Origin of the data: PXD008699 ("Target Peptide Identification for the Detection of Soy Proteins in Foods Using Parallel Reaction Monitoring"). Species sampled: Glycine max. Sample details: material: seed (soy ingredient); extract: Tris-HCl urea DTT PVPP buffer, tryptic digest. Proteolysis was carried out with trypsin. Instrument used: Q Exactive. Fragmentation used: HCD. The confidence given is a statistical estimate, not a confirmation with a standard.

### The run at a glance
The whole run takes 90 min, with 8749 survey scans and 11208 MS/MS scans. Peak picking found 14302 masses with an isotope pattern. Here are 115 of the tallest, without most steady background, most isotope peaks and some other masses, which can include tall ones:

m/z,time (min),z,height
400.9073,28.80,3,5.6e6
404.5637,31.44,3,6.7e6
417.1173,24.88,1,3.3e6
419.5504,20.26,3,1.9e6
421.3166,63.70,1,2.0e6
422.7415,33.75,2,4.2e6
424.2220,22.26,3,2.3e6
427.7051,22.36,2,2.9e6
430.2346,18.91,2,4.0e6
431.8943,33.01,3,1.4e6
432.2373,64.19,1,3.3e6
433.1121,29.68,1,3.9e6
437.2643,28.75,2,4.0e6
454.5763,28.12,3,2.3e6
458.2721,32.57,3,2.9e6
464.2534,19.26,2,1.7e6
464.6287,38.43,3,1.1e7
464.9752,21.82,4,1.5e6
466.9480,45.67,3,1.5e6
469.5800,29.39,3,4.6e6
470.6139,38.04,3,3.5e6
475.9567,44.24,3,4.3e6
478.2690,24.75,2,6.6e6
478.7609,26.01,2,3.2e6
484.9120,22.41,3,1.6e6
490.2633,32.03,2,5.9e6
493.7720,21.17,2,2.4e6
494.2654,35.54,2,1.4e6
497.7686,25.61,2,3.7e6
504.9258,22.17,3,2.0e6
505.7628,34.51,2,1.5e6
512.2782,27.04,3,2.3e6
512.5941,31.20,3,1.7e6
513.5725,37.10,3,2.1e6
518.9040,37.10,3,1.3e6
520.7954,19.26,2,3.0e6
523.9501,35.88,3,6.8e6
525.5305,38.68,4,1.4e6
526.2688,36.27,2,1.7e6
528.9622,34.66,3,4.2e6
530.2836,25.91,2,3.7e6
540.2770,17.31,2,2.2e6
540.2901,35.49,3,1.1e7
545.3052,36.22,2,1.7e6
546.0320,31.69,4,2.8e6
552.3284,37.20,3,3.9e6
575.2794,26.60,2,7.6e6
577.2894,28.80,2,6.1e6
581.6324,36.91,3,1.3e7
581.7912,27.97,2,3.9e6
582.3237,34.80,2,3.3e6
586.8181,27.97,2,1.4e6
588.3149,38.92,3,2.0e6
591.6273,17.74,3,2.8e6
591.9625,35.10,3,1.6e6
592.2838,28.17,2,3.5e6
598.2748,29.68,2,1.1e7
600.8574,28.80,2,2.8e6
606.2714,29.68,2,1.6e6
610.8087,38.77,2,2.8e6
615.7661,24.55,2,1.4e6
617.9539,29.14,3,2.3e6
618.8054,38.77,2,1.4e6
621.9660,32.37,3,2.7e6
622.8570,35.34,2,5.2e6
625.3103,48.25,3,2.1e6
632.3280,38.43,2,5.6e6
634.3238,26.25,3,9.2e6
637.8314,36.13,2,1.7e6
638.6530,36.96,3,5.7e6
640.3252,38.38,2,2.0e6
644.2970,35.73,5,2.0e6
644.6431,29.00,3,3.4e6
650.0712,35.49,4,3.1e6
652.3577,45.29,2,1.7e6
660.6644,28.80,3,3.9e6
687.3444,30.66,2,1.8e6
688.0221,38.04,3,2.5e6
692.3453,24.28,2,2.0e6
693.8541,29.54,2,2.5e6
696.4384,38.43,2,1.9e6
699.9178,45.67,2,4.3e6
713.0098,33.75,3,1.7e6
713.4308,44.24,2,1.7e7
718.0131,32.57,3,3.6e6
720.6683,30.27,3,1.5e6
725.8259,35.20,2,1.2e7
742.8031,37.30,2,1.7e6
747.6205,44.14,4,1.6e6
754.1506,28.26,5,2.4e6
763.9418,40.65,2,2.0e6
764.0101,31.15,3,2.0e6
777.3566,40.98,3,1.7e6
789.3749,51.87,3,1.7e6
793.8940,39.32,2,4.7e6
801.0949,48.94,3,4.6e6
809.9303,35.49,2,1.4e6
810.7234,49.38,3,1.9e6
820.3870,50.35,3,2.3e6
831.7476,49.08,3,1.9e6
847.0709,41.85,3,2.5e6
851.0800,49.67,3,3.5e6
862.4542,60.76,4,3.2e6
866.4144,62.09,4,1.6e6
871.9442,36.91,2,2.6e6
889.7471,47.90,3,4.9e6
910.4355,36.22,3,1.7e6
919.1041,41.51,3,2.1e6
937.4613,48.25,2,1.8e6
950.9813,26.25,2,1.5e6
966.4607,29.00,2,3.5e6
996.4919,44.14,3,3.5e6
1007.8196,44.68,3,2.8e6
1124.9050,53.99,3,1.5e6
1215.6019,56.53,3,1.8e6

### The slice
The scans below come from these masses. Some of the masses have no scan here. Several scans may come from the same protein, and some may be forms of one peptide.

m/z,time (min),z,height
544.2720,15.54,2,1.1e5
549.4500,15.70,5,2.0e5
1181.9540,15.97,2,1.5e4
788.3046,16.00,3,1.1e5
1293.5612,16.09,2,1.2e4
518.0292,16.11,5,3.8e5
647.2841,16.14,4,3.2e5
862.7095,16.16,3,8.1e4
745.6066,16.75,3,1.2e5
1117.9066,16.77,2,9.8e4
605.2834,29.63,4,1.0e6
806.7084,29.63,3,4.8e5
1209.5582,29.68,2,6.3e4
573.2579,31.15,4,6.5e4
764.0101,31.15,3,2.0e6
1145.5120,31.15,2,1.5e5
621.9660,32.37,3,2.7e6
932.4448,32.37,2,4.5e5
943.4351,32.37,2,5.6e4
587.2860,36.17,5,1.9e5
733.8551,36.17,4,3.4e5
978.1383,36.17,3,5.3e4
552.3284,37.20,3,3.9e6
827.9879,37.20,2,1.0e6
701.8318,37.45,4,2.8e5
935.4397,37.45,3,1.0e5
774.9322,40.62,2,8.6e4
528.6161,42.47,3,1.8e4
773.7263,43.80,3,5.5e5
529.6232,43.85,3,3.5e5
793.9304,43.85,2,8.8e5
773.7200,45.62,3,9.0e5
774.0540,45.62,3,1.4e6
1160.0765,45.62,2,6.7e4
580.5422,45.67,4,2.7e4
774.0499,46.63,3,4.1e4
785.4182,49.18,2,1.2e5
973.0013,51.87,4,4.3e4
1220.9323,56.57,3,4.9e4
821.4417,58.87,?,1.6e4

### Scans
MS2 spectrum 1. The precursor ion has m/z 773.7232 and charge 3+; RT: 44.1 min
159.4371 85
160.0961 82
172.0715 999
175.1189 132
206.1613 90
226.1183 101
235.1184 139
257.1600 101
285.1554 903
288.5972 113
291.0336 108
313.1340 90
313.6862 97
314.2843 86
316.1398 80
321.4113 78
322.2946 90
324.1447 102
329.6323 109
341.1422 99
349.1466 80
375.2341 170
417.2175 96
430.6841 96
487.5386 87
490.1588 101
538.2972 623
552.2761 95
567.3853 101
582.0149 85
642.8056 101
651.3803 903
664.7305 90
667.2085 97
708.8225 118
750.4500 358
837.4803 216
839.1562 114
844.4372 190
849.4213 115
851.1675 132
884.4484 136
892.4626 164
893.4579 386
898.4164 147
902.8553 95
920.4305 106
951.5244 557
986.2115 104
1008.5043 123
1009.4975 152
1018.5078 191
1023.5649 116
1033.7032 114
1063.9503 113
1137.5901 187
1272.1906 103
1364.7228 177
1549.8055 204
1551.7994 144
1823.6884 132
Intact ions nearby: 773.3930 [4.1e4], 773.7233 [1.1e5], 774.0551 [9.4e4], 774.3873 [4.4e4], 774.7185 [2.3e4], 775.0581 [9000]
Fragment assignments: b_2 (172.0715); y_1 (175.1189); PH internal (235.1184); a_3 (257.1600); b_3 (285.1554); HW internal (324.1447); y_3 (375.2341); y_4 (538.2972); y_5 (651.3803); y_6 (750.4500); y_7 (837.4803); y_14 2+ (844.4372); y_15-NH3 2+ (884.4484); y_8 (951.5244); y_17-NH3 2+ (1009.4975); y_10 (1137.5901); y_12 (1364.7228)
Top candidate: NGIYSPHWNLN[Deamidated]ANSVIYVTR, probability 85% or NGIYSPHWNLNANSVIYVTR at M+1, probability 5%
Either deamidation, or the instrument picked a heavier isotope.
From: Glycinin G4 (GY4, P02858)

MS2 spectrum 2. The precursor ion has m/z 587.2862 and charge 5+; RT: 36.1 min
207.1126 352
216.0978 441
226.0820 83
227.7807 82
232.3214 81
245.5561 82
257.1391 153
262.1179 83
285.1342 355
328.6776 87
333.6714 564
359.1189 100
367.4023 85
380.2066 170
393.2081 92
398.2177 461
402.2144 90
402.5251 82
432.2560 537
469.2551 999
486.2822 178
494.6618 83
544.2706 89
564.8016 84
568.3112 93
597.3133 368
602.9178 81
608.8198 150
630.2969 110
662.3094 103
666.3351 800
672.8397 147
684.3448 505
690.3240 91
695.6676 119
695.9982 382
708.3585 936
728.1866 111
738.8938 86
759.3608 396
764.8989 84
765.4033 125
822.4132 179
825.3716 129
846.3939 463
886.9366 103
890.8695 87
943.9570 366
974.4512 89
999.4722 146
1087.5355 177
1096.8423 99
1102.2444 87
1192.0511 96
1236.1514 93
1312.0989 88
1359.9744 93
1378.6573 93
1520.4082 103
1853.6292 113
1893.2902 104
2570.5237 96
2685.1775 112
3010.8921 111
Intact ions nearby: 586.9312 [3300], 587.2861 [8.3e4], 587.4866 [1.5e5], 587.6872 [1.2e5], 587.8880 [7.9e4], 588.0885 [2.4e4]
Fragment assignments: QS internal (216.0978); a_2 (257.1391); FN internal (262.1179); b_2 (285.1342); b_6-H2O 2+ (333.6714); NED internal (359.1189); b_3-H2O (380.2066); b_3 (398.2177); y_3 (432.2560); b_4 (469.2551); y_9 2+ (544.2706); b_5 (597.3133); y_5 (662.3094); b_6-H2O (666.3351); y_11 2+ (672.8397); b_6 (684.3448); y_12 2+ (708.3585); y_6 (759.3608); y_13 2+ (764.8989); y_13 2+ isotope (765.4033); y_14 2+ (822.4132); y_7 (846.3939); y_15 2+ (886.9366); y_16 2+ (943.9570); y_8 (974.4512); y_9 (1087.5355)
Top candidate: HFLAQSFNTNEDIAEKLQSPDDERK, probability 99%
From: Glycinin G4 (GY4, P02858)

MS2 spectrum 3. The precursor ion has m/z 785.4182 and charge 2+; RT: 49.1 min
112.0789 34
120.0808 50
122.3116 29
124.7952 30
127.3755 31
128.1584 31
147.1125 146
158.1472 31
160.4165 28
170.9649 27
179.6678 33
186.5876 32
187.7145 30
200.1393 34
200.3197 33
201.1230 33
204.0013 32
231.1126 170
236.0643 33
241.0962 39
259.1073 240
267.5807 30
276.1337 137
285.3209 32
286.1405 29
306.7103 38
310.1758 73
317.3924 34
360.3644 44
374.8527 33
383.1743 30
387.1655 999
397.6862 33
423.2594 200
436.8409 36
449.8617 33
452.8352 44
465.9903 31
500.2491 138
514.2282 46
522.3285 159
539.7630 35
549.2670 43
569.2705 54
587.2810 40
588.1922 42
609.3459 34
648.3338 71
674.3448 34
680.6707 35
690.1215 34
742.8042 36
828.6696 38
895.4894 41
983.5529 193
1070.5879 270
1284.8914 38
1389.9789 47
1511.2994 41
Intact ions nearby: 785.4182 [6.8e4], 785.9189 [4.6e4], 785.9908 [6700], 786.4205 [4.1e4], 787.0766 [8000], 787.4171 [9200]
Fragment assignments: Imm-F (120.0808); y_1 (147.1125); LS internal (201.1230); a_2 (231.1126); b_2-H2O (241.0962); b_2 (259.1073); FQ internal (276.1337); y_2 (310.1758); b_3 (387.1655); y_3 (423.2594); b_4 (500.2491); y_4 (522.3285); b_5-H2O (569.2705); b_5 (587.2810); y_7-NH3 (895.4894); y_8 (983.5529); y_9 (1070.5879)
Top candidate: [Gln->pyro-Glu]-QFQLSAQYVVLYK, probability 99%
From: Glycinin G4 (GY4, P02858)

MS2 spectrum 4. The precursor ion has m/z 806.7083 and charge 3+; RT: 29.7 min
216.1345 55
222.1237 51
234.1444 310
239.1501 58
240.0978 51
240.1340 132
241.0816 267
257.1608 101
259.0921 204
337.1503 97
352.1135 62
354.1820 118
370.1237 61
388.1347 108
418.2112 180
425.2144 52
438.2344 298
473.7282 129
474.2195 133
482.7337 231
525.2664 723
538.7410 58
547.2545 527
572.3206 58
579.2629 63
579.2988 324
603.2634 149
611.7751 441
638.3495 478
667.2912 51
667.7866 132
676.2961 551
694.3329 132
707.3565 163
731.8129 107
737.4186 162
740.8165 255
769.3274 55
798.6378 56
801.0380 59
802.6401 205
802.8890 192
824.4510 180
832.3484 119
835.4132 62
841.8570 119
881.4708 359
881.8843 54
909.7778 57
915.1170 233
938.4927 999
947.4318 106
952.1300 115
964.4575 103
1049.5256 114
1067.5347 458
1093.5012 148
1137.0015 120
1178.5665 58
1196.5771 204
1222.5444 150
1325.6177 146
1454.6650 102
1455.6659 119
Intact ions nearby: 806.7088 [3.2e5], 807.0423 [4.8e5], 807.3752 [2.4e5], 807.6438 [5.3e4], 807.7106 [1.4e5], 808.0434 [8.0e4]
Fragment assignments: y_2-H2O (216.1345); y_2 (234.1444); b_2-H2O (239.1501); b_2-NH3 (240.1340); EE-H2O internal (241.0816); b_2 (257.1608); EE internal (259.0921); b_6 2+ (354.1820); EEE-H2O internal (370.1237); EEE internal (388.1347); b_7 2+ (418.2112); b_4-NH3 (425.2144); y_4 (438.2344); b_8-H2O 2+ (473.7282); b_8-NH3 2+ (474.2195); b_8 2+ (482.7337); y_5 (525.2664); b_9-NH3 2+ (538.7410); b_9 2+ (547.2545); b_5 (579.2988); b_10-NH3 2+ (603.2634); b_10 2+ (611.7751); y_6 (638.3495); b_11-H2O 2+ (667.2912); b_11-NH3 2+ (667.7866); b_11 2+ (676.2961); b_6 (707.3565); b_12-H2O 2+ (731.8129); y_7 (737.4186); b_12 2+ (740.8165); b_13 2+ (769.3274); parent-NH3 3+ (801.0380); y_8 (824.4510); b_15-H2O 2+ (832.3484); b_7 (835.4132); y_9 (881.4708); b_16-H2O 2+ (881.8843); y_10 (938.4927); b_17 2+ (947.4318); b_8 (964.4575); y_11-H2O (1049.5256); y_11 (1067.5347); b_9 (1093.5012); y_21-NH3 2+ (1137.0015); y_12-H2O (1178.5665); y_12 (1196.5771); b_10 (1222.5444); y_13 (1325.6177); y_14 (1454.6650); y_14 isotope (1455.6659)
Top candidate: KQGQHQQEEEEEGGSVLSGFSK, probability 99%
From: Glycinin G4 (GY4, P02858)

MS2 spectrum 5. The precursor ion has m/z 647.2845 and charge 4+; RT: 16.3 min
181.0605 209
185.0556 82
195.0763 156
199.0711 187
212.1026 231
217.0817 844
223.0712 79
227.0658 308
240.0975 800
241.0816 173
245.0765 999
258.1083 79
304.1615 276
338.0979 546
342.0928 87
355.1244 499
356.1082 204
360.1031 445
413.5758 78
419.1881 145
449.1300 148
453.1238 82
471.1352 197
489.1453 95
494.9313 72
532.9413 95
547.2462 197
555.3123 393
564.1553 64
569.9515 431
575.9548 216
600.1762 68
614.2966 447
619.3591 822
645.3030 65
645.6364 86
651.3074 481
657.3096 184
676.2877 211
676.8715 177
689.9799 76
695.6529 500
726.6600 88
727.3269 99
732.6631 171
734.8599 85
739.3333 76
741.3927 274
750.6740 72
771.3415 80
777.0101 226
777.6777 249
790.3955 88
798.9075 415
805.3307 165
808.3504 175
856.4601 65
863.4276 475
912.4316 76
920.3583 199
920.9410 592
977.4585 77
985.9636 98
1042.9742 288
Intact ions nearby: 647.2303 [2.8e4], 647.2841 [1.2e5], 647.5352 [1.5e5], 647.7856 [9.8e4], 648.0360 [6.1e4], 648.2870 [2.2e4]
Fragment assignments: DE-CO internal (217.0817); DE-H2O internal (227.0658); b_2-H2O (240.0975); b_2-NH3 (241.0816); DE internal (245.0765); b_2 (258.1083); DED-H2O internal (342.0928); b_3-H2O (355.1244); b_3-NH3 (356.1082); DED internal (360.1031); DEDE internal (489.1453); y_14 3+ (532.9413); y_10 2+ (555.3123); y_15 3+ (575.9548); b_5-NH3 (600.1762); y_16 3+ (614.2966); y_11 2+ (619.3591); y_17 3+ (657.3096); y_12 2+ (676.8715); y_18 3+ (695.6529); y_13 2+ (741.3927); y_20 3+ (777.0101); y_14-NH3 2+ (790.3955); y_14 2+ (798.9075); y_8 (856.4601); y_15 2+ (863.4276); y_16-NH3 2+ (912.4316); y_16 2+ (920.9410); y_18 2+ (1042.9742)
Top candidate: EQDEDEDEDEDKPRPSRPSQGK, probability 99%
From: Glycinin G4 (GY4, P02858)

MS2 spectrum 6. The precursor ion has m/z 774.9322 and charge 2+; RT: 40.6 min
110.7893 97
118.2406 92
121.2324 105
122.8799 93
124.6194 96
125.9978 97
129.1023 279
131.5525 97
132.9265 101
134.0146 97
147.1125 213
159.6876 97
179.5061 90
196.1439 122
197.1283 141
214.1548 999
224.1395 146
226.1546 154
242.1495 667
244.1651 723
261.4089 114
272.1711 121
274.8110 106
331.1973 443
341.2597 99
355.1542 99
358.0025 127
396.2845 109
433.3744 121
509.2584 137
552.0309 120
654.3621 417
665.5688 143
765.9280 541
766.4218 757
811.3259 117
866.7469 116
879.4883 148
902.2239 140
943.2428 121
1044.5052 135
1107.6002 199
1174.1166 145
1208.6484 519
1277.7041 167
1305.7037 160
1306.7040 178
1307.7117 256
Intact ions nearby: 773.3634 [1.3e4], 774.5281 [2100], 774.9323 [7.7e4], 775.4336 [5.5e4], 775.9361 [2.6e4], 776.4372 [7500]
Fragment assignments: y_1-H2O (129.1023); y_1 (147.1125); a_2 (214.1548); b_2-H2O (224.1395); y_2-H2O (226.1546); b_2 (242.1495); y_2 (244.1651); y_3 (331.1973); y_13 2+ (654.3621); parent-H2O 2+ (765.9280); parent-NH3 2+ (766.4218); y_11 (1107.6002); y_12 (1208.6484); a_13 (1277.7041); b_13 (1305.7037); b_13 isotope (1306.7040); y_13 (1307.7117)
Top candidate: QIVTVEGGLSVISPK plus a sodium ion in place of a proton (+21.982 Da), site not determined, probability 40%
From: Glycinin G4 (GY4, P02858) (or a close relative), if the peptide is right

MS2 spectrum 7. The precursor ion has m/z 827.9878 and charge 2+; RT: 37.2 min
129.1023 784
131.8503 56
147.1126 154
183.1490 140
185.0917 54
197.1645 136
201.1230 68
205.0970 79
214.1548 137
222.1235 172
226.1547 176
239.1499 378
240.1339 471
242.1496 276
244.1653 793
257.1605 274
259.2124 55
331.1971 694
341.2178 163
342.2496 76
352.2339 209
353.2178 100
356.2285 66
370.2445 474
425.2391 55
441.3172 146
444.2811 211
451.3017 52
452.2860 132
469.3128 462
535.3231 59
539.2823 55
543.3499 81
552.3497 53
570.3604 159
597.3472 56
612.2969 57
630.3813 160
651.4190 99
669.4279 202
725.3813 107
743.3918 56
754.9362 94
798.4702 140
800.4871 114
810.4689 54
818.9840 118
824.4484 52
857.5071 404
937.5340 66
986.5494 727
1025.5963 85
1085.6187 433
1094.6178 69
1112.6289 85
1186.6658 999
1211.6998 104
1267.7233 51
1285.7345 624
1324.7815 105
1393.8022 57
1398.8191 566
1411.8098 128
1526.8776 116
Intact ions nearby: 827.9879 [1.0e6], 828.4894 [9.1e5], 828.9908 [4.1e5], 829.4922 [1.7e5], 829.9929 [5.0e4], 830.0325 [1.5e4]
Fragment assignments: y_1-H2O (129.1023); y_1 (147.1126); SP internal (185.0917); VT internal (201.1230); QI-CO internal (214.1548); y_2-H2O (226.1547); b_2-H2O (239.1499); b_2-NH3 (240.1339); QI internal (242.1496); y_2 (244.1653); b_2 (257.1605); y_3 (331.1971); QIV internal (341.2178); a_3 (342.2496); b_3-H2O (352.2339); b_3-NH3 (353.2178); b_3 (370.2445); a_4 (441.3172); y_4 (444.2811); b_4-H2O (451.3017); b_4-NH3 (452.2860); b_4 (469.3128); y_5 (543.3499); b_5-H2O (552.3497); b_5 (570.3604); b_12-H2O 2+ (597.3472); y_6 (630.3813); b_6-H2O (651.4190); b_6 (669.4279); b_15 2+ (754.9362); b_7 (798.4702); y_8 (800.4871); parent-H2O 2+ (818.9840); y_9 (857.5071); y_10 (986.5494); b_10 (1025.5963); y_11 (1085.6187); b_11-H2O (1094.6178); b_11 (1112.6289); y_12 (1186.6658); b_12 (1211.6998); y_13-H2O (1267.7233); y_13 (1285.7345); b_13 (1324.7815); b_14-H2O (1393.8022); y_14 (1398.8191); b_14 (1411.8098); y_15 (1526.8776)
Top candidate: KQIVTVEGGLSVISPK, probability 99%
From: Glycinin G4 (GY4, P02858) (or a close relative)

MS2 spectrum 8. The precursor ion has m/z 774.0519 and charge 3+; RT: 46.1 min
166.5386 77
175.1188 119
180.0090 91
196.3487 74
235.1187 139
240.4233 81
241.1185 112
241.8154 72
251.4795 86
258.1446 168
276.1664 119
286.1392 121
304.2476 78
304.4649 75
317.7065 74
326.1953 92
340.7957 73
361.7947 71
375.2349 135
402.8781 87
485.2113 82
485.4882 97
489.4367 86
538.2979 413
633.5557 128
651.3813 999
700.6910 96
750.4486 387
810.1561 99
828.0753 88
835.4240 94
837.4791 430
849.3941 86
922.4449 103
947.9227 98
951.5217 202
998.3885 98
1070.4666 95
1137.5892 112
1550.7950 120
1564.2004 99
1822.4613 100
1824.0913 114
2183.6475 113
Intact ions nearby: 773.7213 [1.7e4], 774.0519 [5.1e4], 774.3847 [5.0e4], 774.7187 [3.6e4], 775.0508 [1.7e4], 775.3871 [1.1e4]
Relative to scan 1, this peptide measures about 0.99 Da heavier. Recurring here: scan 1's y_1, y_3, y_4, y_5, y_6, y_7, y_8 and y_10. Moved by the same mass: that scan's b_3 to 286.1392.
Fragment assignments: y_1 (175.1188); PH internal (235.1187); a_3 (258.1446); y_2 (276.1664); b_3 (286.1392); y_5 2+ (326.1953); y_3 (375.2349); YSPH internal (485.2113); y_4 (538.2979); y_5 (651.3813); y_6 (750.4486); y_14-H2O 2+ (835.4240); y_7 (837.4791); y_8 (951.5217); b_9 (1070.4666); y_10 (1137.5892); y_13 (1550.7950)
Top candidate: N[Deamidated]GIYSPHWNLN[Deamidated]ANSVIYVTR, probability 95%
From: Glycinin G4 (GY4, P02858)

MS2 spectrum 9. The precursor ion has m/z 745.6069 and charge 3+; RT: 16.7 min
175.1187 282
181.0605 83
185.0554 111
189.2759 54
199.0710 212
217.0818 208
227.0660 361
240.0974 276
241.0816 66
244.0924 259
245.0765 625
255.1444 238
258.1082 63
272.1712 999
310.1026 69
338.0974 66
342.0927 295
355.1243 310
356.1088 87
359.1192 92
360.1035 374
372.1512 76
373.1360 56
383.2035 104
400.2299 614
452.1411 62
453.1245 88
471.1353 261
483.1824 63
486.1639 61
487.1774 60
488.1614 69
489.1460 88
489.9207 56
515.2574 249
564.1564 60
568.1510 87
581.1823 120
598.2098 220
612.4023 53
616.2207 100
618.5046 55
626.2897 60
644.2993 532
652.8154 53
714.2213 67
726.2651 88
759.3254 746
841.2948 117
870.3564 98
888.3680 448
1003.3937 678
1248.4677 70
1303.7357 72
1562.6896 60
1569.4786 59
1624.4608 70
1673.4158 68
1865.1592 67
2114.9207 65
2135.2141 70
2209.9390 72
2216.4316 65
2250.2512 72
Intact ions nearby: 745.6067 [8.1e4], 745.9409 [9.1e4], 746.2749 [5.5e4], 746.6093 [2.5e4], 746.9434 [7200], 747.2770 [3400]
Fragment assignments: y_1 (175.1187); DE-CO internal (217.0818); DE-H2O internal (227.0660); b_2-H2O (240.0974); b_2-NH3 (241.0816); QD internal (244.0924); DE internal (245.0765); y_2-NH3 (255.1444); b_2 (258.1082); y_2 (272.1712); DED-H2O internal (342.0927); b_3-H2O (355.1243); b_3-NH3 (356.1088); DQD internal (359.1192); DED internal (360.1035); QDQ internal (372.1512); b_3 (373.1360); y_3-NH3 (383.2035); y_3 (400.2299); b_4-H2O (483.1824); QDQD internal (487.1774); DQDE internal (488.1614); DEDE internal (489.1460); y_4 (515.2574); b_5-H2O (598.2098); b_5 (616.2207); y_5-H2O (626.2897); y_5 (644.2993); b_6-H2O (726.2651); y_6 (759.3254); b_7-H2O (841.2948); y_7-H2O (870.3564); y_7 (888.3680); y_8 (1003.3937)
Top candidate: EQDQDQDEDEDEDEDQPR, probability 99%
From: Glycinin G4 (GY4, P02858)

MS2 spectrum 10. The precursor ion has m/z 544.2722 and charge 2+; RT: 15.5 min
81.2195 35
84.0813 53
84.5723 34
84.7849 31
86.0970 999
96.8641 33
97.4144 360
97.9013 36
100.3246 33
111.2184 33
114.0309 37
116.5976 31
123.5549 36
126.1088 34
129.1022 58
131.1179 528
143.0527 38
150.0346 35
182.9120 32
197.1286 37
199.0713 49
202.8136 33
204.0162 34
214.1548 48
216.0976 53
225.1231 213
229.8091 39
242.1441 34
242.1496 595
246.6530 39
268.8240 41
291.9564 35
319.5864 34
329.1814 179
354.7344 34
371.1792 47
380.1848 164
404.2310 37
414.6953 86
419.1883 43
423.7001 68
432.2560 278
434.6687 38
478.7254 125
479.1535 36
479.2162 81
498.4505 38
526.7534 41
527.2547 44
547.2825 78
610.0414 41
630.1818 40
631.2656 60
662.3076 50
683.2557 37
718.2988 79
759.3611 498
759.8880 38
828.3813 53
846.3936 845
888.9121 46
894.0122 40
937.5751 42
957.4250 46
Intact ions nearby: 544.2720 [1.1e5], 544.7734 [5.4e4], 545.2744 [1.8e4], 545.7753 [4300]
Against scan 2, the neutral mass is about 1844.86 Da lighter. Recurring here: that scan's y_3, y_5, y_6 and y_7.
Fragment assignments: Imm-K-NH3 (84.0813); Imm-L/I (86.0970); y_1-H2O (129.1022); a_2 (214.1548); QS internal (216.0976); b_2-NH3 (225.1231); b_2 (242.1496); b_3 (329.1814); y_6-H2O 2+ (371.1792); y_6 2+ (380.1848); y_7-H2O 2+ (414.6953); y_7 2+ (423.7001); y_3 (432.2560); y_8-H2O 2+ (478.7254); y_8-NH3 2+ (479.2162); y_4 (547.2825); y_5 (662.3076); y_6 (759.3611); y_7-H2O (828.3813); y_7 (846.3936); y_8-NH3 (957.4250)
Top candidate: LQSPDDERK, probability 99%
From: Glycinin G4 (GY4, P02858)

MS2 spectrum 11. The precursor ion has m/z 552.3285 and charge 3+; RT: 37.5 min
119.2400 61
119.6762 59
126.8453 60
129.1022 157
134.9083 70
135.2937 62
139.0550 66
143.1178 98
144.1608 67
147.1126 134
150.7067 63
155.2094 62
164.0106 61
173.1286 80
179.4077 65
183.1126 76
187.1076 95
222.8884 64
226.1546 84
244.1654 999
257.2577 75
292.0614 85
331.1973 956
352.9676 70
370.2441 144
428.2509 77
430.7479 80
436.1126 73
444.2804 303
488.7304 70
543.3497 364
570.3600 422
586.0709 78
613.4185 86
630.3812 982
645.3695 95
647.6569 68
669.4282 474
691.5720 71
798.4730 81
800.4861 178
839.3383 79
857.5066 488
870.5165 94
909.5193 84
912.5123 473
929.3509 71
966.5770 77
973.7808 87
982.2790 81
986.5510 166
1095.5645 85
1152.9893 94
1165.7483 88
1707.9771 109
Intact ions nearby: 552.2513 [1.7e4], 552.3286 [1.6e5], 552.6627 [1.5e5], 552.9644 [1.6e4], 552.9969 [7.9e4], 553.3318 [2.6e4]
Same neutral mass as scan 7, at another charge and at about the same time. Shared peaks include scan 7's y_2, y_3, y_4, y_5, y_6, y_8, y_9 and y_10.
Fragment assignments: y_1-H2O (129.1022); y_1 (147.1126); SV internal (187.1076); b_4-H2O 2+ (226.1546); y_2 (244.1654); y_3 (331.1973); b_3 (370.2441); b_8 2+ (428.2509); y_4 (444.2804); y_5 (543.3497); b_5 (570.3600); y_6 (630.3812); b_6 (669.4282); b_7 (798.4730); y_8 (800.4861); y_9 (857.5066); b_9 (912.5123); y_10 (986.5510)
Top candidate: KQIVTVEGGLSVISPK, probability 99%
From: Glycinin G4 (GY4, P02858) (or a close relative)

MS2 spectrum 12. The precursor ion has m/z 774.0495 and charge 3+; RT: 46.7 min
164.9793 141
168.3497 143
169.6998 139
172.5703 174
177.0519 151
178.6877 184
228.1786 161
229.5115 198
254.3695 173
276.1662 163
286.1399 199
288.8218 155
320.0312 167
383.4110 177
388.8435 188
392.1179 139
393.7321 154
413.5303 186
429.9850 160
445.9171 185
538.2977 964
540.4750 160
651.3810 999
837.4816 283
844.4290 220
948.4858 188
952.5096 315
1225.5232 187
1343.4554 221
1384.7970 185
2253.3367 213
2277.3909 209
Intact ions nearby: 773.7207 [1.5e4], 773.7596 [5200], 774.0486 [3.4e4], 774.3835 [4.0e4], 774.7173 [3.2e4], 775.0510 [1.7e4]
The same precursor as scan 8. A modification may sit on another residue here, which would move the fragments between the two sites. The peaks in common include that scan's b_3, y_2, y_4, y_5 and y_7.
Fragment assignments: y_2 (276.1662); b_3 (286.1399); y_4 (538.2977); y_5 (651.3810); y_7 (837.4816); y_14 2+ (844.4290); y_8 (952.5096)
Top candidate: N[Deamidated]GIYSPHWNLNAN[Deamidated]SVIYVTR, probability 85%
From: Glycinin G4 (GY4, P02858)

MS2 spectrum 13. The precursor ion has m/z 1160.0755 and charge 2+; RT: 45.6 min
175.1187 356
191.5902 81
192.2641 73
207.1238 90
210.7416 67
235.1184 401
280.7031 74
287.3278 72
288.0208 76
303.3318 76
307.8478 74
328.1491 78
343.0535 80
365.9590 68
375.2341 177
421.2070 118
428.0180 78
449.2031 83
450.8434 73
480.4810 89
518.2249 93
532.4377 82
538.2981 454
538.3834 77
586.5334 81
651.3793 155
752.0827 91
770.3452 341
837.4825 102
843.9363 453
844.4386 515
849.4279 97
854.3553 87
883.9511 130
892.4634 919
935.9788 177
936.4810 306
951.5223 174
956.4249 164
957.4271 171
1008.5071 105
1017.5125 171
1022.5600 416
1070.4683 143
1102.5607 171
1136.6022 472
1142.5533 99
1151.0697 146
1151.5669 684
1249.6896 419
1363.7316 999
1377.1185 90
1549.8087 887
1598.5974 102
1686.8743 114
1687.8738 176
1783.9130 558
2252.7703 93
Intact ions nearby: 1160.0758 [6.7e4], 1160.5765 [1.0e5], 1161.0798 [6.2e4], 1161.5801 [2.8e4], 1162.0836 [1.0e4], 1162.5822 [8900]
The same neutral mass as scan 1, in a different charge state, but 2 min later. A modification may sit on another residue here, which would move the fragments between the two sites. The peaks in common include that scan's y_1, y_3, y_4, y_5, y_7 and y_8.
Fragment assignments: y_1 (175.1187); PH-CO internal (207.1238); PH internal (235.1184); y_3 (375.2341); a_4 (421.2070); b_4 (449.2031); b_5-H2O (518.2249); y_4 (538.2981); y_5 (651.3793); b_7 (770.3452); y_7 (837.4825); y_14 2+ (843.9363); y_14 2+ isotope (844.4386); y_15-NH3 2+ (883.9511); y_15 2+ (892.4634); y_16 2+ (935.9788); y_16 2+ isotope (936.4810); y_8 (951.5223); b_8 (956.4249); b_8 isotope (957.4271); y_17-H2O 2+ (1008.5071); y_17 2+ (1017.5125); y_9 (1022.5600); b_9 (1070.4683); y_19 2+ (1102.5607); y_10 (1136.6022); parent-H2O 2+ (1151.0697); parent-NH3 2+ (1151.5669); y_11 (1249.6896); y_12 (1363.7316); y_13 (1549.8087); y_14 (1686.8743); y_14 isotope (1687.8738); y_15 (1783.9130)
Top candidate: N[Deamidated]GIYSPHWNLNANSVIYVTR, probability 99%
From: Glycinin G4 (GY4, P02858)

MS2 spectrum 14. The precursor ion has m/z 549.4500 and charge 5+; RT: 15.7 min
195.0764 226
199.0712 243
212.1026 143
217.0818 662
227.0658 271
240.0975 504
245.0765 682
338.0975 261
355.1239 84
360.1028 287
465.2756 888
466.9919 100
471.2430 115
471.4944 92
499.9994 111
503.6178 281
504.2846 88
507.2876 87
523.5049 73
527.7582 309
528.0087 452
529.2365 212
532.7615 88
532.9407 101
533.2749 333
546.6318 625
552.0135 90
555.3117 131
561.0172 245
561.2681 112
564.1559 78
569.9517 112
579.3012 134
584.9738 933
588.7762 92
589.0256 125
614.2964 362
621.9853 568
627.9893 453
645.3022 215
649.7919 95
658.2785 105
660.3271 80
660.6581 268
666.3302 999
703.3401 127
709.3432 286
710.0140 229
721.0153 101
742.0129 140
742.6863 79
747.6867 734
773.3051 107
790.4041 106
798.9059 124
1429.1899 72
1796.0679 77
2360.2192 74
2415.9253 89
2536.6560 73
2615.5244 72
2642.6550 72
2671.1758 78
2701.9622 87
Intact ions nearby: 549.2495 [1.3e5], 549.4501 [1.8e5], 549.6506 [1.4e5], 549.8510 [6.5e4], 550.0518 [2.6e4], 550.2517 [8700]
Fragment assignments: none made
Top candidate: no confident match

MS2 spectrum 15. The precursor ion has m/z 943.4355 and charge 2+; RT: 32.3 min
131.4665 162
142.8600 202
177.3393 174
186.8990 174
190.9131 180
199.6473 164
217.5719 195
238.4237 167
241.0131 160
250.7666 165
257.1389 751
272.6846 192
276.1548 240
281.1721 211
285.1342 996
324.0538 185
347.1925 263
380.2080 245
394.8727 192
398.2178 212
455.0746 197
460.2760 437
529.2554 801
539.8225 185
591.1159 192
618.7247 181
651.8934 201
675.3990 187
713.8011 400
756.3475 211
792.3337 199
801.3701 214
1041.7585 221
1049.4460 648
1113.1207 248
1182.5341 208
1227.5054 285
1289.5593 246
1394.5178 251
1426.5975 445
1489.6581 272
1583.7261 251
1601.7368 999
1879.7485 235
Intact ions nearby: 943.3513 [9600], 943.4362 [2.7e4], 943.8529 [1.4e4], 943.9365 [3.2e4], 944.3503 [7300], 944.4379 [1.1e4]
Fragment assignments: a_2 (257.1389); y_2 (276.1548); b_2 (285.1342); y_3 (347.1925); b_3-H2O (380.2080); b_3 (398.2178); y_4 (460.2760); b_12 2+ (713.8011); y_14 2+ (801.3701); y_11 (1289.5593); b_12 (1426.5975); y_14-H2O (1583.7261); y_14 (1601.7368)
Top candidate: HFLAQSFNTNEDIAEK with a sodium ion in place of a proton (+21.982 Da) (unlocalised), probability 40%
From: Glycinin G4 (GY4, P02858), if the peptide is right

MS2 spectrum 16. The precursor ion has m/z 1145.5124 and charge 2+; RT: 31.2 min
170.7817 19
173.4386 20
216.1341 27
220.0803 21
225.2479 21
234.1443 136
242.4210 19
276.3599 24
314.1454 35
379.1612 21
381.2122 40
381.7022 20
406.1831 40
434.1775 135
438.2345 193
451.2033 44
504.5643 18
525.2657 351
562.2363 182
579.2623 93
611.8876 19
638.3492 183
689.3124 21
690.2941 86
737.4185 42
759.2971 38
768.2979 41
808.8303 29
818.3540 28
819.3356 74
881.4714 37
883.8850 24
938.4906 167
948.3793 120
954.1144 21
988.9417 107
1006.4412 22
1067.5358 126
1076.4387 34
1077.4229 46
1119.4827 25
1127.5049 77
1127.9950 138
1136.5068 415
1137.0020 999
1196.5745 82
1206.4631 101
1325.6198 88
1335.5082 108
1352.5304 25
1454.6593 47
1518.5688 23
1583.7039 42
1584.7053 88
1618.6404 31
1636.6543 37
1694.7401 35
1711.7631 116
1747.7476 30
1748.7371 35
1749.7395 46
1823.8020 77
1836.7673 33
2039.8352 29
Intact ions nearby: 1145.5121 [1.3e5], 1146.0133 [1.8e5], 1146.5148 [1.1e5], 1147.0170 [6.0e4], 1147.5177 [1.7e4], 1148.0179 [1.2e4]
Against scan 4, this peptide measures about 128.09 Da lighter. Shared peaks include that scan's y_6, y_7, y_9, y_10, y_11, y_12, y_13 and y_14. Moved by the same mass: that scan's b_5 to 451.2033 (b_4 here), b_6 to 579.2623 (b_5 here).
Fragment assignments: y_2-H2O (216.1341); y_2 (234.1443); b_3 (314.1454); SGFS internal (379.1612); y_3 (381.2122); b_4-NH3 (434.1775); y_4 (438.2345); b_4 (451.2033); y_5 (525.2657); b_5-NH3 (562.2363); b_5 (579.2623); y_6 (638.3492); b_6-H2O (689.3124); b_6-NH3 (690.2941); y_7 (737.4185); b_14-H2O 2+ (768.2979); b_7-H2O (818.3540); b_7-NH3 (819.3356); y_9 (881.4714); y_10 (938.4906); b_8-NH3 (948.3793); y_18 2+ (988.9417); y_11 (1067.5358); b_9-H2O (1076.4387); b_9-NH3 (1077.4229); parent-H2O 2+ (1136.5068); parent-NH3 2+ (1137.0020); y_12 (1196.5745); b_10-NH3 (1206.4631); y_13 (1325.6198); b_11-NH3 (1335.5082); b_11 (1352.5304); y_14 (1454.6593); y_15 (1583.7039); y_16-NH3 (1694.7401); y_16 (1711.7631); b_16-H2O (1747.7476); b_16-NH3 (1748.7371); b_16-NH3 isotope (1749.7395)
Top candidate: QGQHQQEEEEEGGSVLSGFSK, probability 99%
From: Glycinin G4 (GY4, P02858)

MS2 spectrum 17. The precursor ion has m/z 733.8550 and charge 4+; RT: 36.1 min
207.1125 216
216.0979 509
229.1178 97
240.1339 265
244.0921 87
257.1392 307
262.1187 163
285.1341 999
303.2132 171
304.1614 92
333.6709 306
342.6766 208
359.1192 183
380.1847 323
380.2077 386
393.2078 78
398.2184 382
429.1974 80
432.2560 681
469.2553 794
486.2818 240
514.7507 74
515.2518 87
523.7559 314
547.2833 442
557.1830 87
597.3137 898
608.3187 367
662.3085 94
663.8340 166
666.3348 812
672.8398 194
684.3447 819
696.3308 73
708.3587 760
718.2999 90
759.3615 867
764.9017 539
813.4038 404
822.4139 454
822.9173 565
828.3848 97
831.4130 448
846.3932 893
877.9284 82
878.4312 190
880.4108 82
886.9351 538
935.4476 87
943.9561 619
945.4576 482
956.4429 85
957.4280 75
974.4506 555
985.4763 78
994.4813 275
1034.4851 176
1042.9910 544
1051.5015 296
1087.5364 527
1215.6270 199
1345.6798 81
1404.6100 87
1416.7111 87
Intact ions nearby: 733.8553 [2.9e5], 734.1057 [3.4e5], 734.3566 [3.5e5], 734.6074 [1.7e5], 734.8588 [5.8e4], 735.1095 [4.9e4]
The same neutral mass as scan 2, in a different charge state and at about the same time. Shared peaks include that scan's y_8, y_9, y_11 2+, y_12 2+, y_13 2+, y_14 2+, y_15 2+ and y_16 2+.
Fragment assignments: QS internal (216.0979); DI internal (229.1178); NE internal (244.0921); a_2 (257.1392); FN internal (262.1187); b_2 (285.1341); y_2 (303.2132); b_6-H2O 2+ (333.6709); b_6 2+ (342.6766); NED internal (359.1192); y_6 2+ (380.1847); b_3-H2O (380.2077); b_3 (398.2184); EDIA internal (429.1974); y_3 (432.2560); b_4 (469.2553); b_9-H2O 2+ (514.7507); b_9-H2O 2+ isotope (515.2518); b_9 2+ (523.7559); y_4 (547.2833); b_5 (597.3137); y_10 2+ (608.3187); y_5 (662.3085); y_11-H2O 2+ (663.8340); b_6-H2O (666.3348); y_11 2+ (672.8398); b_6 (684.3447); y_12 2+ (708.3587); y_6 (759.3615); y_13 2+ (764.9017); b_7-H2O (813.4038); y_14 2+ (822.4139); y_14 2+ isotope (822.9173); y_7-H2O (828.3848); b_7 (831.4130); y_7 (846.3932); y_15-H2O 2+ (877.9284); y_15 2+ (886.9351); y_16-NH3 2+ (935.4476); y_16 2+ (943.9561); b_8 (945.4576); y_8-H2O (956.4429); y_8-NH3 (957.4280); y_8 (974.4506); y_17-H2O 2+ (985.4763); y_17 2+ (994.4813); y_18-NH3 2+ (1042.9910); y_18 2+ (1051.5015); y_9 (1087.5364); y_10 (1215.6270); b_12 (1404.6100)
Top candidate: HFLAQSFNTNEDIAEKLQSPDDERK, probability 99%
From: Glycinin G4 (GY4, P02858)

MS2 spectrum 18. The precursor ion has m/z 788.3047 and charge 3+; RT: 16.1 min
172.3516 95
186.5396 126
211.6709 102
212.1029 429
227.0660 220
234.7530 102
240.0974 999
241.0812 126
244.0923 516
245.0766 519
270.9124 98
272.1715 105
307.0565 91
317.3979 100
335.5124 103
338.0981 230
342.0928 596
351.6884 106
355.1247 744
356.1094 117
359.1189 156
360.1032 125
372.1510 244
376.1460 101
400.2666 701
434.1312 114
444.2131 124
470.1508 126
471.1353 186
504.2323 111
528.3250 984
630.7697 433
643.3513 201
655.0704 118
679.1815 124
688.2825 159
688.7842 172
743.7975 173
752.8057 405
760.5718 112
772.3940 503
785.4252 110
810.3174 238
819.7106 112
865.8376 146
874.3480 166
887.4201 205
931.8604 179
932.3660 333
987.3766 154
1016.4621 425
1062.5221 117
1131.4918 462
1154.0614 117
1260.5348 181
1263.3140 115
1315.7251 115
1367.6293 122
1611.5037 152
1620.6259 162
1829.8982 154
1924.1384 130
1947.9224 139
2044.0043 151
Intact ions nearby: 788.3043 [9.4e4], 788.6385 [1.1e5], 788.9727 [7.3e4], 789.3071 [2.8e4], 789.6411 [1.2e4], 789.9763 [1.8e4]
Compared with scan 9, the neutral mass is about 128.09 Da heavier. Shifted by that mass: that scan's y_2 to 400.2666 (y_3 here), y_3 to 528.3250 (y_4 here), y_4 to 643.3513 (y_5 here), y_5 to 772.3940 (y_6 here), y_6 to 887.4201 (y_7 here).
Fragment assignments: DE-H2O internal (227.0660); b_2-H2O (240.0974); b_2-NH3 (241.0812); QD internal (244.0923); DE internal (245.0766); DED-H2O internal (342.0928); b_3-H2O (355.1247); b_3-NH3 (356.1094); DQD internal (359.1189); DED internal (360.1032); QDQ internal (372.1510); y_3 (400.2666); y_7 2+ (444.2131); y_4 (528.3250); y_10 2+ (630.7697); y_5 (643.3513); y_11 2+ (688.2825); y_11 2+ isotope (688.7842); y_12-H2O 2+ (743.7975); y_12 2+ (752.8057); y_6 (772.3940); y_13 2+ (810.3174); y_14-NH3 2+ (865.8376); y_14 2+ (874.3480); y_7 (887.4201); y_15 2+ (931.8604); y_15 2+ isotope (932.3660); y_16-NH3 2+ (987.3766); y_8 (1016.4621); y_9 (1131.4918); y_10 (1260.5348)
Top candidate: EQDQDQDEDEDEDEDQPRK, probability 99%
From: Glycinin G4 (GY4, P02858)

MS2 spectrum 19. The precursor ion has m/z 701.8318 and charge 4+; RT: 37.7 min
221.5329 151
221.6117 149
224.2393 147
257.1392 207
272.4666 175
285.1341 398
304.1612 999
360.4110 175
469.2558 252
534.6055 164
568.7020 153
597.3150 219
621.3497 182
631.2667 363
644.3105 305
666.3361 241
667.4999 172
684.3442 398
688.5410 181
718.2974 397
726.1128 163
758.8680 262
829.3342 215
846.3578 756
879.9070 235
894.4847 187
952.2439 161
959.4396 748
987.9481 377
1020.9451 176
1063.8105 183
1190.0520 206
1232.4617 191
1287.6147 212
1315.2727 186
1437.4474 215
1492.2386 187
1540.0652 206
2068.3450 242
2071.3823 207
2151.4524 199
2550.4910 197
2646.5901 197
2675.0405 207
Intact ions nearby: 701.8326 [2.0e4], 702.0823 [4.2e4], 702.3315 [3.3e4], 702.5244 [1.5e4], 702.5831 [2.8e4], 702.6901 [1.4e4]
Against scan 17, this peptide measures about 128.09 Da lighter. The peaks in common include that scan's b_2, b_4, b_5 and b_6. Moved by the same mass: scan 17's y_3 to 304.1612 (y_2 here), y_6 to 631.2667 (y_5 here), y_7 to 718.2974 (y_6 here), y_8 to 846.3578 (y_7 here), y_9 to 959.4396 (y_8 here).
Fragment assignments: a_2 (257.1392); b_2 (285.1341); y_2 (304.1612); b_4 (469.2558); b_5 (597.3150); y_5 (631.2667); y_11 2+ (644.3105); b_6-H2O (666.3361); b_6 (684.3442); y_6 (718.2974); y_7-NH3 (829.3342); y_7 (846.3578); y_15 2+ (879.9070); y_8 (959.4396); y_11 (1287.6147)
Top candidate: HFLAQSFNTNEDIAEKLQSPDDER, probability 90%
From: Glycinin G4 (GY4, P02858)

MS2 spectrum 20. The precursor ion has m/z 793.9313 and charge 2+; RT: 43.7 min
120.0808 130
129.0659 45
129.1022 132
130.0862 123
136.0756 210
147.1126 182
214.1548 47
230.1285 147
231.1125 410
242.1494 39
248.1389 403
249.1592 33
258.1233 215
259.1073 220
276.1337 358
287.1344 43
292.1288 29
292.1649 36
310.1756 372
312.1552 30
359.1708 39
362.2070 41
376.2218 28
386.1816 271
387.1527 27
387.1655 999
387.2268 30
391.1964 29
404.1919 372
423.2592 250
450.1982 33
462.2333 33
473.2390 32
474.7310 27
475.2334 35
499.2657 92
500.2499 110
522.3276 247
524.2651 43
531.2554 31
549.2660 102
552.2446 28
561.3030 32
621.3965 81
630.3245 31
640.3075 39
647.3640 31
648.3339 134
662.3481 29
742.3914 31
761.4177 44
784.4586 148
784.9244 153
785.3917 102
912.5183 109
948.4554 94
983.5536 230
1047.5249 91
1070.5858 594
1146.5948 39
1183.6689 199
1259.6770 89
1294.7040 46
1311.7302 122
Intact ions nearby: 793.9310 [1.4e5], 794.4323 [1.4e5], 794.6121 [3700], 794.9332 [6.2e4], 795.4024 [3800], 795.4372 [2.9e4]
Compared with scan 3, this peptide measures about 17.03 Da heavier. Shared peaks include scan 3's y_1, y_2, y_3, y_4, y_8 and y_9. Moved by the same mass: that scan's b_2 to 276.1337, b_3 to 404.1919.
Fragment assignments: Imm-F (120.0808); y_1-H2O (129.1022); y_1-NH3 (130.0862); Imm-Y (136.0756); y_1 (147.1126); QL-CO internal (214.1548); QL internal (242.1494); a_2 (248.1389); b_2-H2O (258.1233); b_2-NH3 (259.1073); b_2 (276.1337); SAQ internal (287.1344); QY internal (292.1288); y_2-H2O (292.1649); y_2 (310.1756); YVV internal (362.2070); VLY internal (376.2218); b_3-H2O (386.1816); b_3-NH3 (387.1655); QYV internal (391.1964); b_3 (404.1919); y_3 (423.2592); SAQY internal (450.1982); AQYV internal (462.2333); b_4-H2O (499.2657); b_4-NH3 (500.2499); y_4 (522.3276); y_5 (621.3965); y_11-H2O 2+ (647.3640); y_6 (784.4586); parent-H2O 2+ (784.9244); b_7-H2O (785.3917); y_7 (912.5183); b_8-H2O (948.4554); y_8 (983.5536); b_9-H2O (1047.5249); y_9 (1070.5858); b_10-H2O (1146.5948); y_10 (1183.6689); b_11-H2O (1259.6770); y_11-NH3 (1294.7040); y_11 (1311.7302)
Top candidate: QFQLSAQYVVLYK, probability 99%
From: Glycinin G4 (GY4, P02858)

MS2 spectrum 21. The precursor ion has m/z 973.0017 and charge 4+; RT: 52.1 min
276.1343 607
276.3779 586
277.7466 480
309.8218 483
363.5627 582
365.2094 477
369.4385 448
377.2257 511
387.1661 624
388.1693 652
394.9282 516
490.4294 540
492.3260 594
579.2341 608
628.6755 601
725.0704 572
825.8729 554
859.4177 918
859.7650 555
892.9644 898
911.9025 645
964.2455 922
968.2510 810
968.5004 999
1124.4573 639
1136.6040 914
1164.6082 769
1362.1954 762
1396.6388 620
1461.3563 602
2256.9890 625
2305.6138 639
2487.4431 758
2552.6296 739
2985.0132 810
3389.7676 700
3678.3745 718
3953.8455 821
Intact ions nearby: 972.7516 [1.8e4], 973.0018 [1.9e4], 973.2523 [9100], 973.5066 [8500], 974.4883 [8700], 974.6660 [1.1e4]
Fragment assignments: b_2 (276.1343); b_3-NH3 (387.1661); parent-NH3 4+ (968.2510); parent-NH3 4+ isotope (968.5004); y_10 (1136.6040); b_10 (1164.6082); y_23 2+ (1362.1954)
Top candidate: QFQLSAQYVVLYKN[Deamidated]GIYSPHWNLNANSVIYVTR at M+2, probability 20% or QFQLSAQYVVLYKNGIYSPHWN[Deamidated]LNANSVIYVTR at M+2, probability 15%
From: Glycinin G4 (GY4, P02858), if the peptide is right

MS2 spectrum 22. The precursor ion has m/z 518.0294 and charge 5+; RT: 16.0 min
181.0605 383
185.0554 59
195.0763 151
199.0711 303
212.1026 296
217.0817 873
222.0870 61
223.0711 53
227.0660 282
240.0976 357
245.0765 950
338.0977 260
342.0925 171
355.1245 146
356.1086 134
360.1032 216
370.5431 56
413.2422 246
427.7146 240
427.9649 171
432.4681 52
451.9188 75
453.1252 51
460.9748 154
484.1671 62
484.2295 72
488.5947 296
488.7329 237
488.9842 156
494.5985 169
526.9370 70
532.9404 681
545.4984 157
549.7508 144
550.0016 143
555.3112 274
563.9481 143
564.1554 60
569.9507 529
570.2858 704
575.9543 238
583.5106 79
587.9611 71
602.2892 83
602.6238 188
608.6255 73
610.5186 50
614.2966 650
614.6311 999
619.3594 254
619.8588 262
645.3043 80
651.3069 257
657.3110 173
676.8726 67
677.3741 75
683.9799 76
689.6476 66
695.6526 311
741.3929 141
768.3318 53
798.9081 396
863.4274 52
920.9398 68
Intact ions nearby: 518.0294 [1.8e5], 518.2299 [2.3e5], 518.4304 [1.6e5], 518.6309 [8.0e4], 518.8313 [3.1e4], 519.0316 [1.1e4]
The same neutral mass as scan 5, at another charge and at about the same time. Shared peaks include scan 5's y_14 2+, y_14 3+, y_15 2+, y_15 3+, y_16 2+, y_16 3+, y_17 3+ and y_18 3+.
Fragment assignments: b_2-H2O (240.0976); DED-H2O internal (342.0925); b_3-H2O (355.1245); b_3-NH3 (356.1086); DED internal (360.1032); y_10 3+ (370.5431); y_11 3+ (413.2422); b_4-H2O (484.1671); y_13 3+ (494.5985); y_14 3+ (532.9404); y_10 2+ (555.3112); y_15 3+ (575.9543); y_16 3+ (614.2966); y_16 3+ isotope (614.6311); y_11 2+ (619.3594); y_11 2+ isotope (619.8588); y_17 3+ (657.3110); y_12 2+ (676.8726); y_12 2+ isotope (677.3741); y_18 3+ (695.6526); y_13 2+ (741.3929); y_14 2+ (798.9081); y_15 2+ (863.4274); y_16 2+ (920.9398)
Top candidate: EQDEDEDEDEDKPRPSRPSQGK, probability 90%
From: Glycinin G4 (GY4, P02858)

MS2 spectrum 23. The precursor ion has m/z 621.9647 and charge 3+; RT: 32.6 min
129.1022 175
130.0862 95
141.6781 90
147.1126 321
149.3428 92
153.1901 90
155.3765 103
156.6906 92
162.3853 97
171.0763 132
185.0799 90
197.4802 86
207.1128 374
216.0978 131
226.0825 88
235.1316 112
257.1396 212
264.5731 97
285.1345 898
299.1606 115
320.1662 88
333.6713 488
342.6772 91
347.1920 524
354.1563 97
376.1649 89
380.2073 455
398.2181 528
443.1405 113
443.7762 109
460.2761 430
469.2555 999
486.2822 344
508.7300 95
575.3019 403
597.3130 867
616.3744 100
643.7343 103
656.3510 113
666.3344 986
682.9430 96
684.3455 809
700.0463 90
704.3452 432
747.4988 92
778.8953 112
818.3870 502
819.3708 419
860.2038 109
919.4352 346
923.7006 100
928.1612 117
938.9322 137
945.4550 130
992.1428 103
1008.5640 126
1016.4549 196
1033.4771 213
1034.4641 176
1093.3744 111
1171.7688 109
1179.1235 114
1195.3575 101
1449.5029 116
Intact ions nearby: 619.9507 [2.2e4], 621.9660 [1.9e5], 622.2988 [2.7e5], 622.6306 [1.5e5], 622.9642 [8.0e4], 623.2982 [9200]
Compared with scan 19, the neutral mass is about 940.43 Da lighter. Shared peaks include scan 19's b_2, b_4, b_5 and b_6. Shifted by that mass: scan 19's y_11 to 347.1920 (y_3 here).
Fragment assignments: y_1-H2O (129.1022); y_1-NH3 (130.0862); y_1 (147.1126); QS internal (216.0978); b_4 2+ (235.1316); a_2 (257.1396); b_2 (285.1345); b_5 2+ (299.1606); b_6-H2O 2+ (333.6713); b_6 2+ (342.6772); y_3 (347.1920); b_3-H2O (380.2073); b_3 (398.2181); y_4 (460.2761); b_4 (469.2555); y_9-NH3 2+ (508.7300); y_5 (575.3019); b_5 (597.3130); a_6 (656.3510); b_6-H2O (666.3344); b_6 (684.3455); y_6 (704.3452); y_7 (818.3870); y_8 (919.4352); b_8 (945.4550); y_9-NH3 (1016.4549); y_9 (1033.4771)
Top candidate: HFLAQSFNTNEDIAEK, probability 99%
From: Glycinin G4 (GY4, P02858)

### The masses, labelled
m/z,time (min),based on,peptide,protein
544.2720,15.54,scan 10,LQSPDDERK,GY4
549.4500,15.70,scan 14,unassigned,-
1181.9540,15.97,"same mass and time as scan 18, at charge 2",EQDQDQDEDEDEDEDQPRK,GY4
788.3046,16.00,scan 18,EQDQDQDEDEDEDEDQPRK,GY4
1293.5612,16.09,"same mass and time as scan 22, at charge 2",EQDEDEDEDEDKPRPSRPSQGK,GY4
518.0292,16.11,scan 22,EQDEDEDEDEDKPRPSRPSQGK,GY4
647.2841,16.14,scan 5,EQDEDEDEDEDKPRPSRPSQGK,GY4
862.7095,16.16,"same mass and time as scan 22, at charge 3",EQDEDEDEDEDKPRPSRPSQGK,GY4
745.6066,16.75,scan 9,EQDQDQDEDEDEDEDQPR,GY4
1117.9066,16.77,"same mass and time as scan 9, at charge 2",EQDQDQDEDEDEDEDQPR,GY4
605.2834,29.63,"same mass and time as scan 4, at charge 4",KQGQHQQEEEEEGGSVLSGFSK,GY4
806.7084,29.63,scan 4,KQGQHQQEEEEEGGSVLSGFSK,GY4
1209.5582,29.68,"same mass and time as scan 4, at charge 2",KQGQHQQEEEEEGGSVLSGFSK,GY4
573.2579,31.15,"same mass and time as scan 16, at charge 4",QGQHQQEEEEEGGSVLSGFSK,GY4
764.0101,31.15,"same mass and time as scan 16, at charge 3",QGQHQQEEEEEGGSVLSGFSK,GY4
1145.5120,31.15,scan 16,QGQHQQEEEEEGGSVLSGFSK,GY4
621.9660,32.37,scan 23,HFLAQSFNTNEDIAEK,GY4
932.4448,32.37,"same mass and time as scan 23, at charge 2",HFLAQSFNTNEDIAEK,GY4
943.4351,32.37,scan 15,"HFLAQSFNTNEDIAEK and a sodium ion in place of a proton (+21.982 Da), position not fixed by the fragments (only a guess)","GY4, if the peptide is right"
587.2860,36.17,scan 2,HFLAQSFNTNEDIAEKLQSPDDERK,GY4
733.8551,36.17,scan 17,HFLAQSFNTNEDIAEKLQSPDDERK,GY4
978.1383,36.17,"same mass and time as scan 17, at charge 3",HFLAQSFNTNEDIAEKLQSPDDERK,GY4
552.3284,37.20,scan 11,KQIVTVEGGLSVISPK,GY4 (or a close relative)
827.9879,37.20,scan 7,KQIVTVEGGLSVISPK,GY4 (or a close relative)
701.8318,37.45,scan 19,HFLAQSFNTNEDIAEKLQSPDDER,GY4
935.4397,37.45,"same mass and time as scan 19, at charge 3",HFLAQSFNTNEDIAEKLQSPDDER,GY4
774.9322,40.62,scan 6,"QIVTVEGGLSVISPK and a sodium ion in place of a proton (+21.982 Da), position not fixed by the fragments (only a guess)","GY4 (or a close relative), if the peptide is right"
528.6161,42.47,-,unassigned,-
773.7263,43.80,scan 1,NGIYSPHWNLN[Deamidated]ANSVIYVTR,GY4
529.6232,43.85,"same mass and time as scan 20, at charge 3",QFQLSAQYVVLYK,GY4
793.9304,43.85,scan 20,QFQLSAQYVVLYK,GY4
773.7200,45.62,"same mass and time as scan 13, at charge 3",N[Deamidated]GIYSPHWNLNANSVIYVTR,GY4
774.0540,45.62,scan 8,N[Deamidated]GIYSPHWNLN[Deamidated]ANSVIYVTR,GY4
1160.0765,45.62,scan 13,N[Deamidated]GIYSPHWNLNANSVIYVTR,GY4
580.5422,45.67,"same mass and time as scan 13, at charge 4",N[Deamidated]GIYSPHWNLNANSVIYVTR,GY4
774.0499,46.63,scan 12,N[Deamidated]GIYSPHWNLNAN[Deamidated]SVIYVTR,GY4
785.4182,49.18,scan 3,[Gln->pyro-Glu]-QFQLSAQYVVLYK,GY4
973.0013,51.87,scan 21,QFQLSAQYVVLYKN[Deamidated]GIYSPHWNLNANSVIYVTR at M+2 (only a guess),"GY4, if the peptide is right"
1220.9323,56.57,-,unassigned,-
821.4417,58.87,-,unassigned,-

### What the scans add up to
- Scans 1, 2, 3, 4, 5, 7, 8, 9, 10, 11, 12, 13, 16, 17, 18, 19, 20, 22 and 23: 12 peptides of Glycinin G4 (GY4, P02858). These scans cover residues 214-275, 309-330, 332-350 and 422-454 of its 563 residues. 1 of the peptides could also come from a close relative. Scans 6, 15 and 21 may belong here too.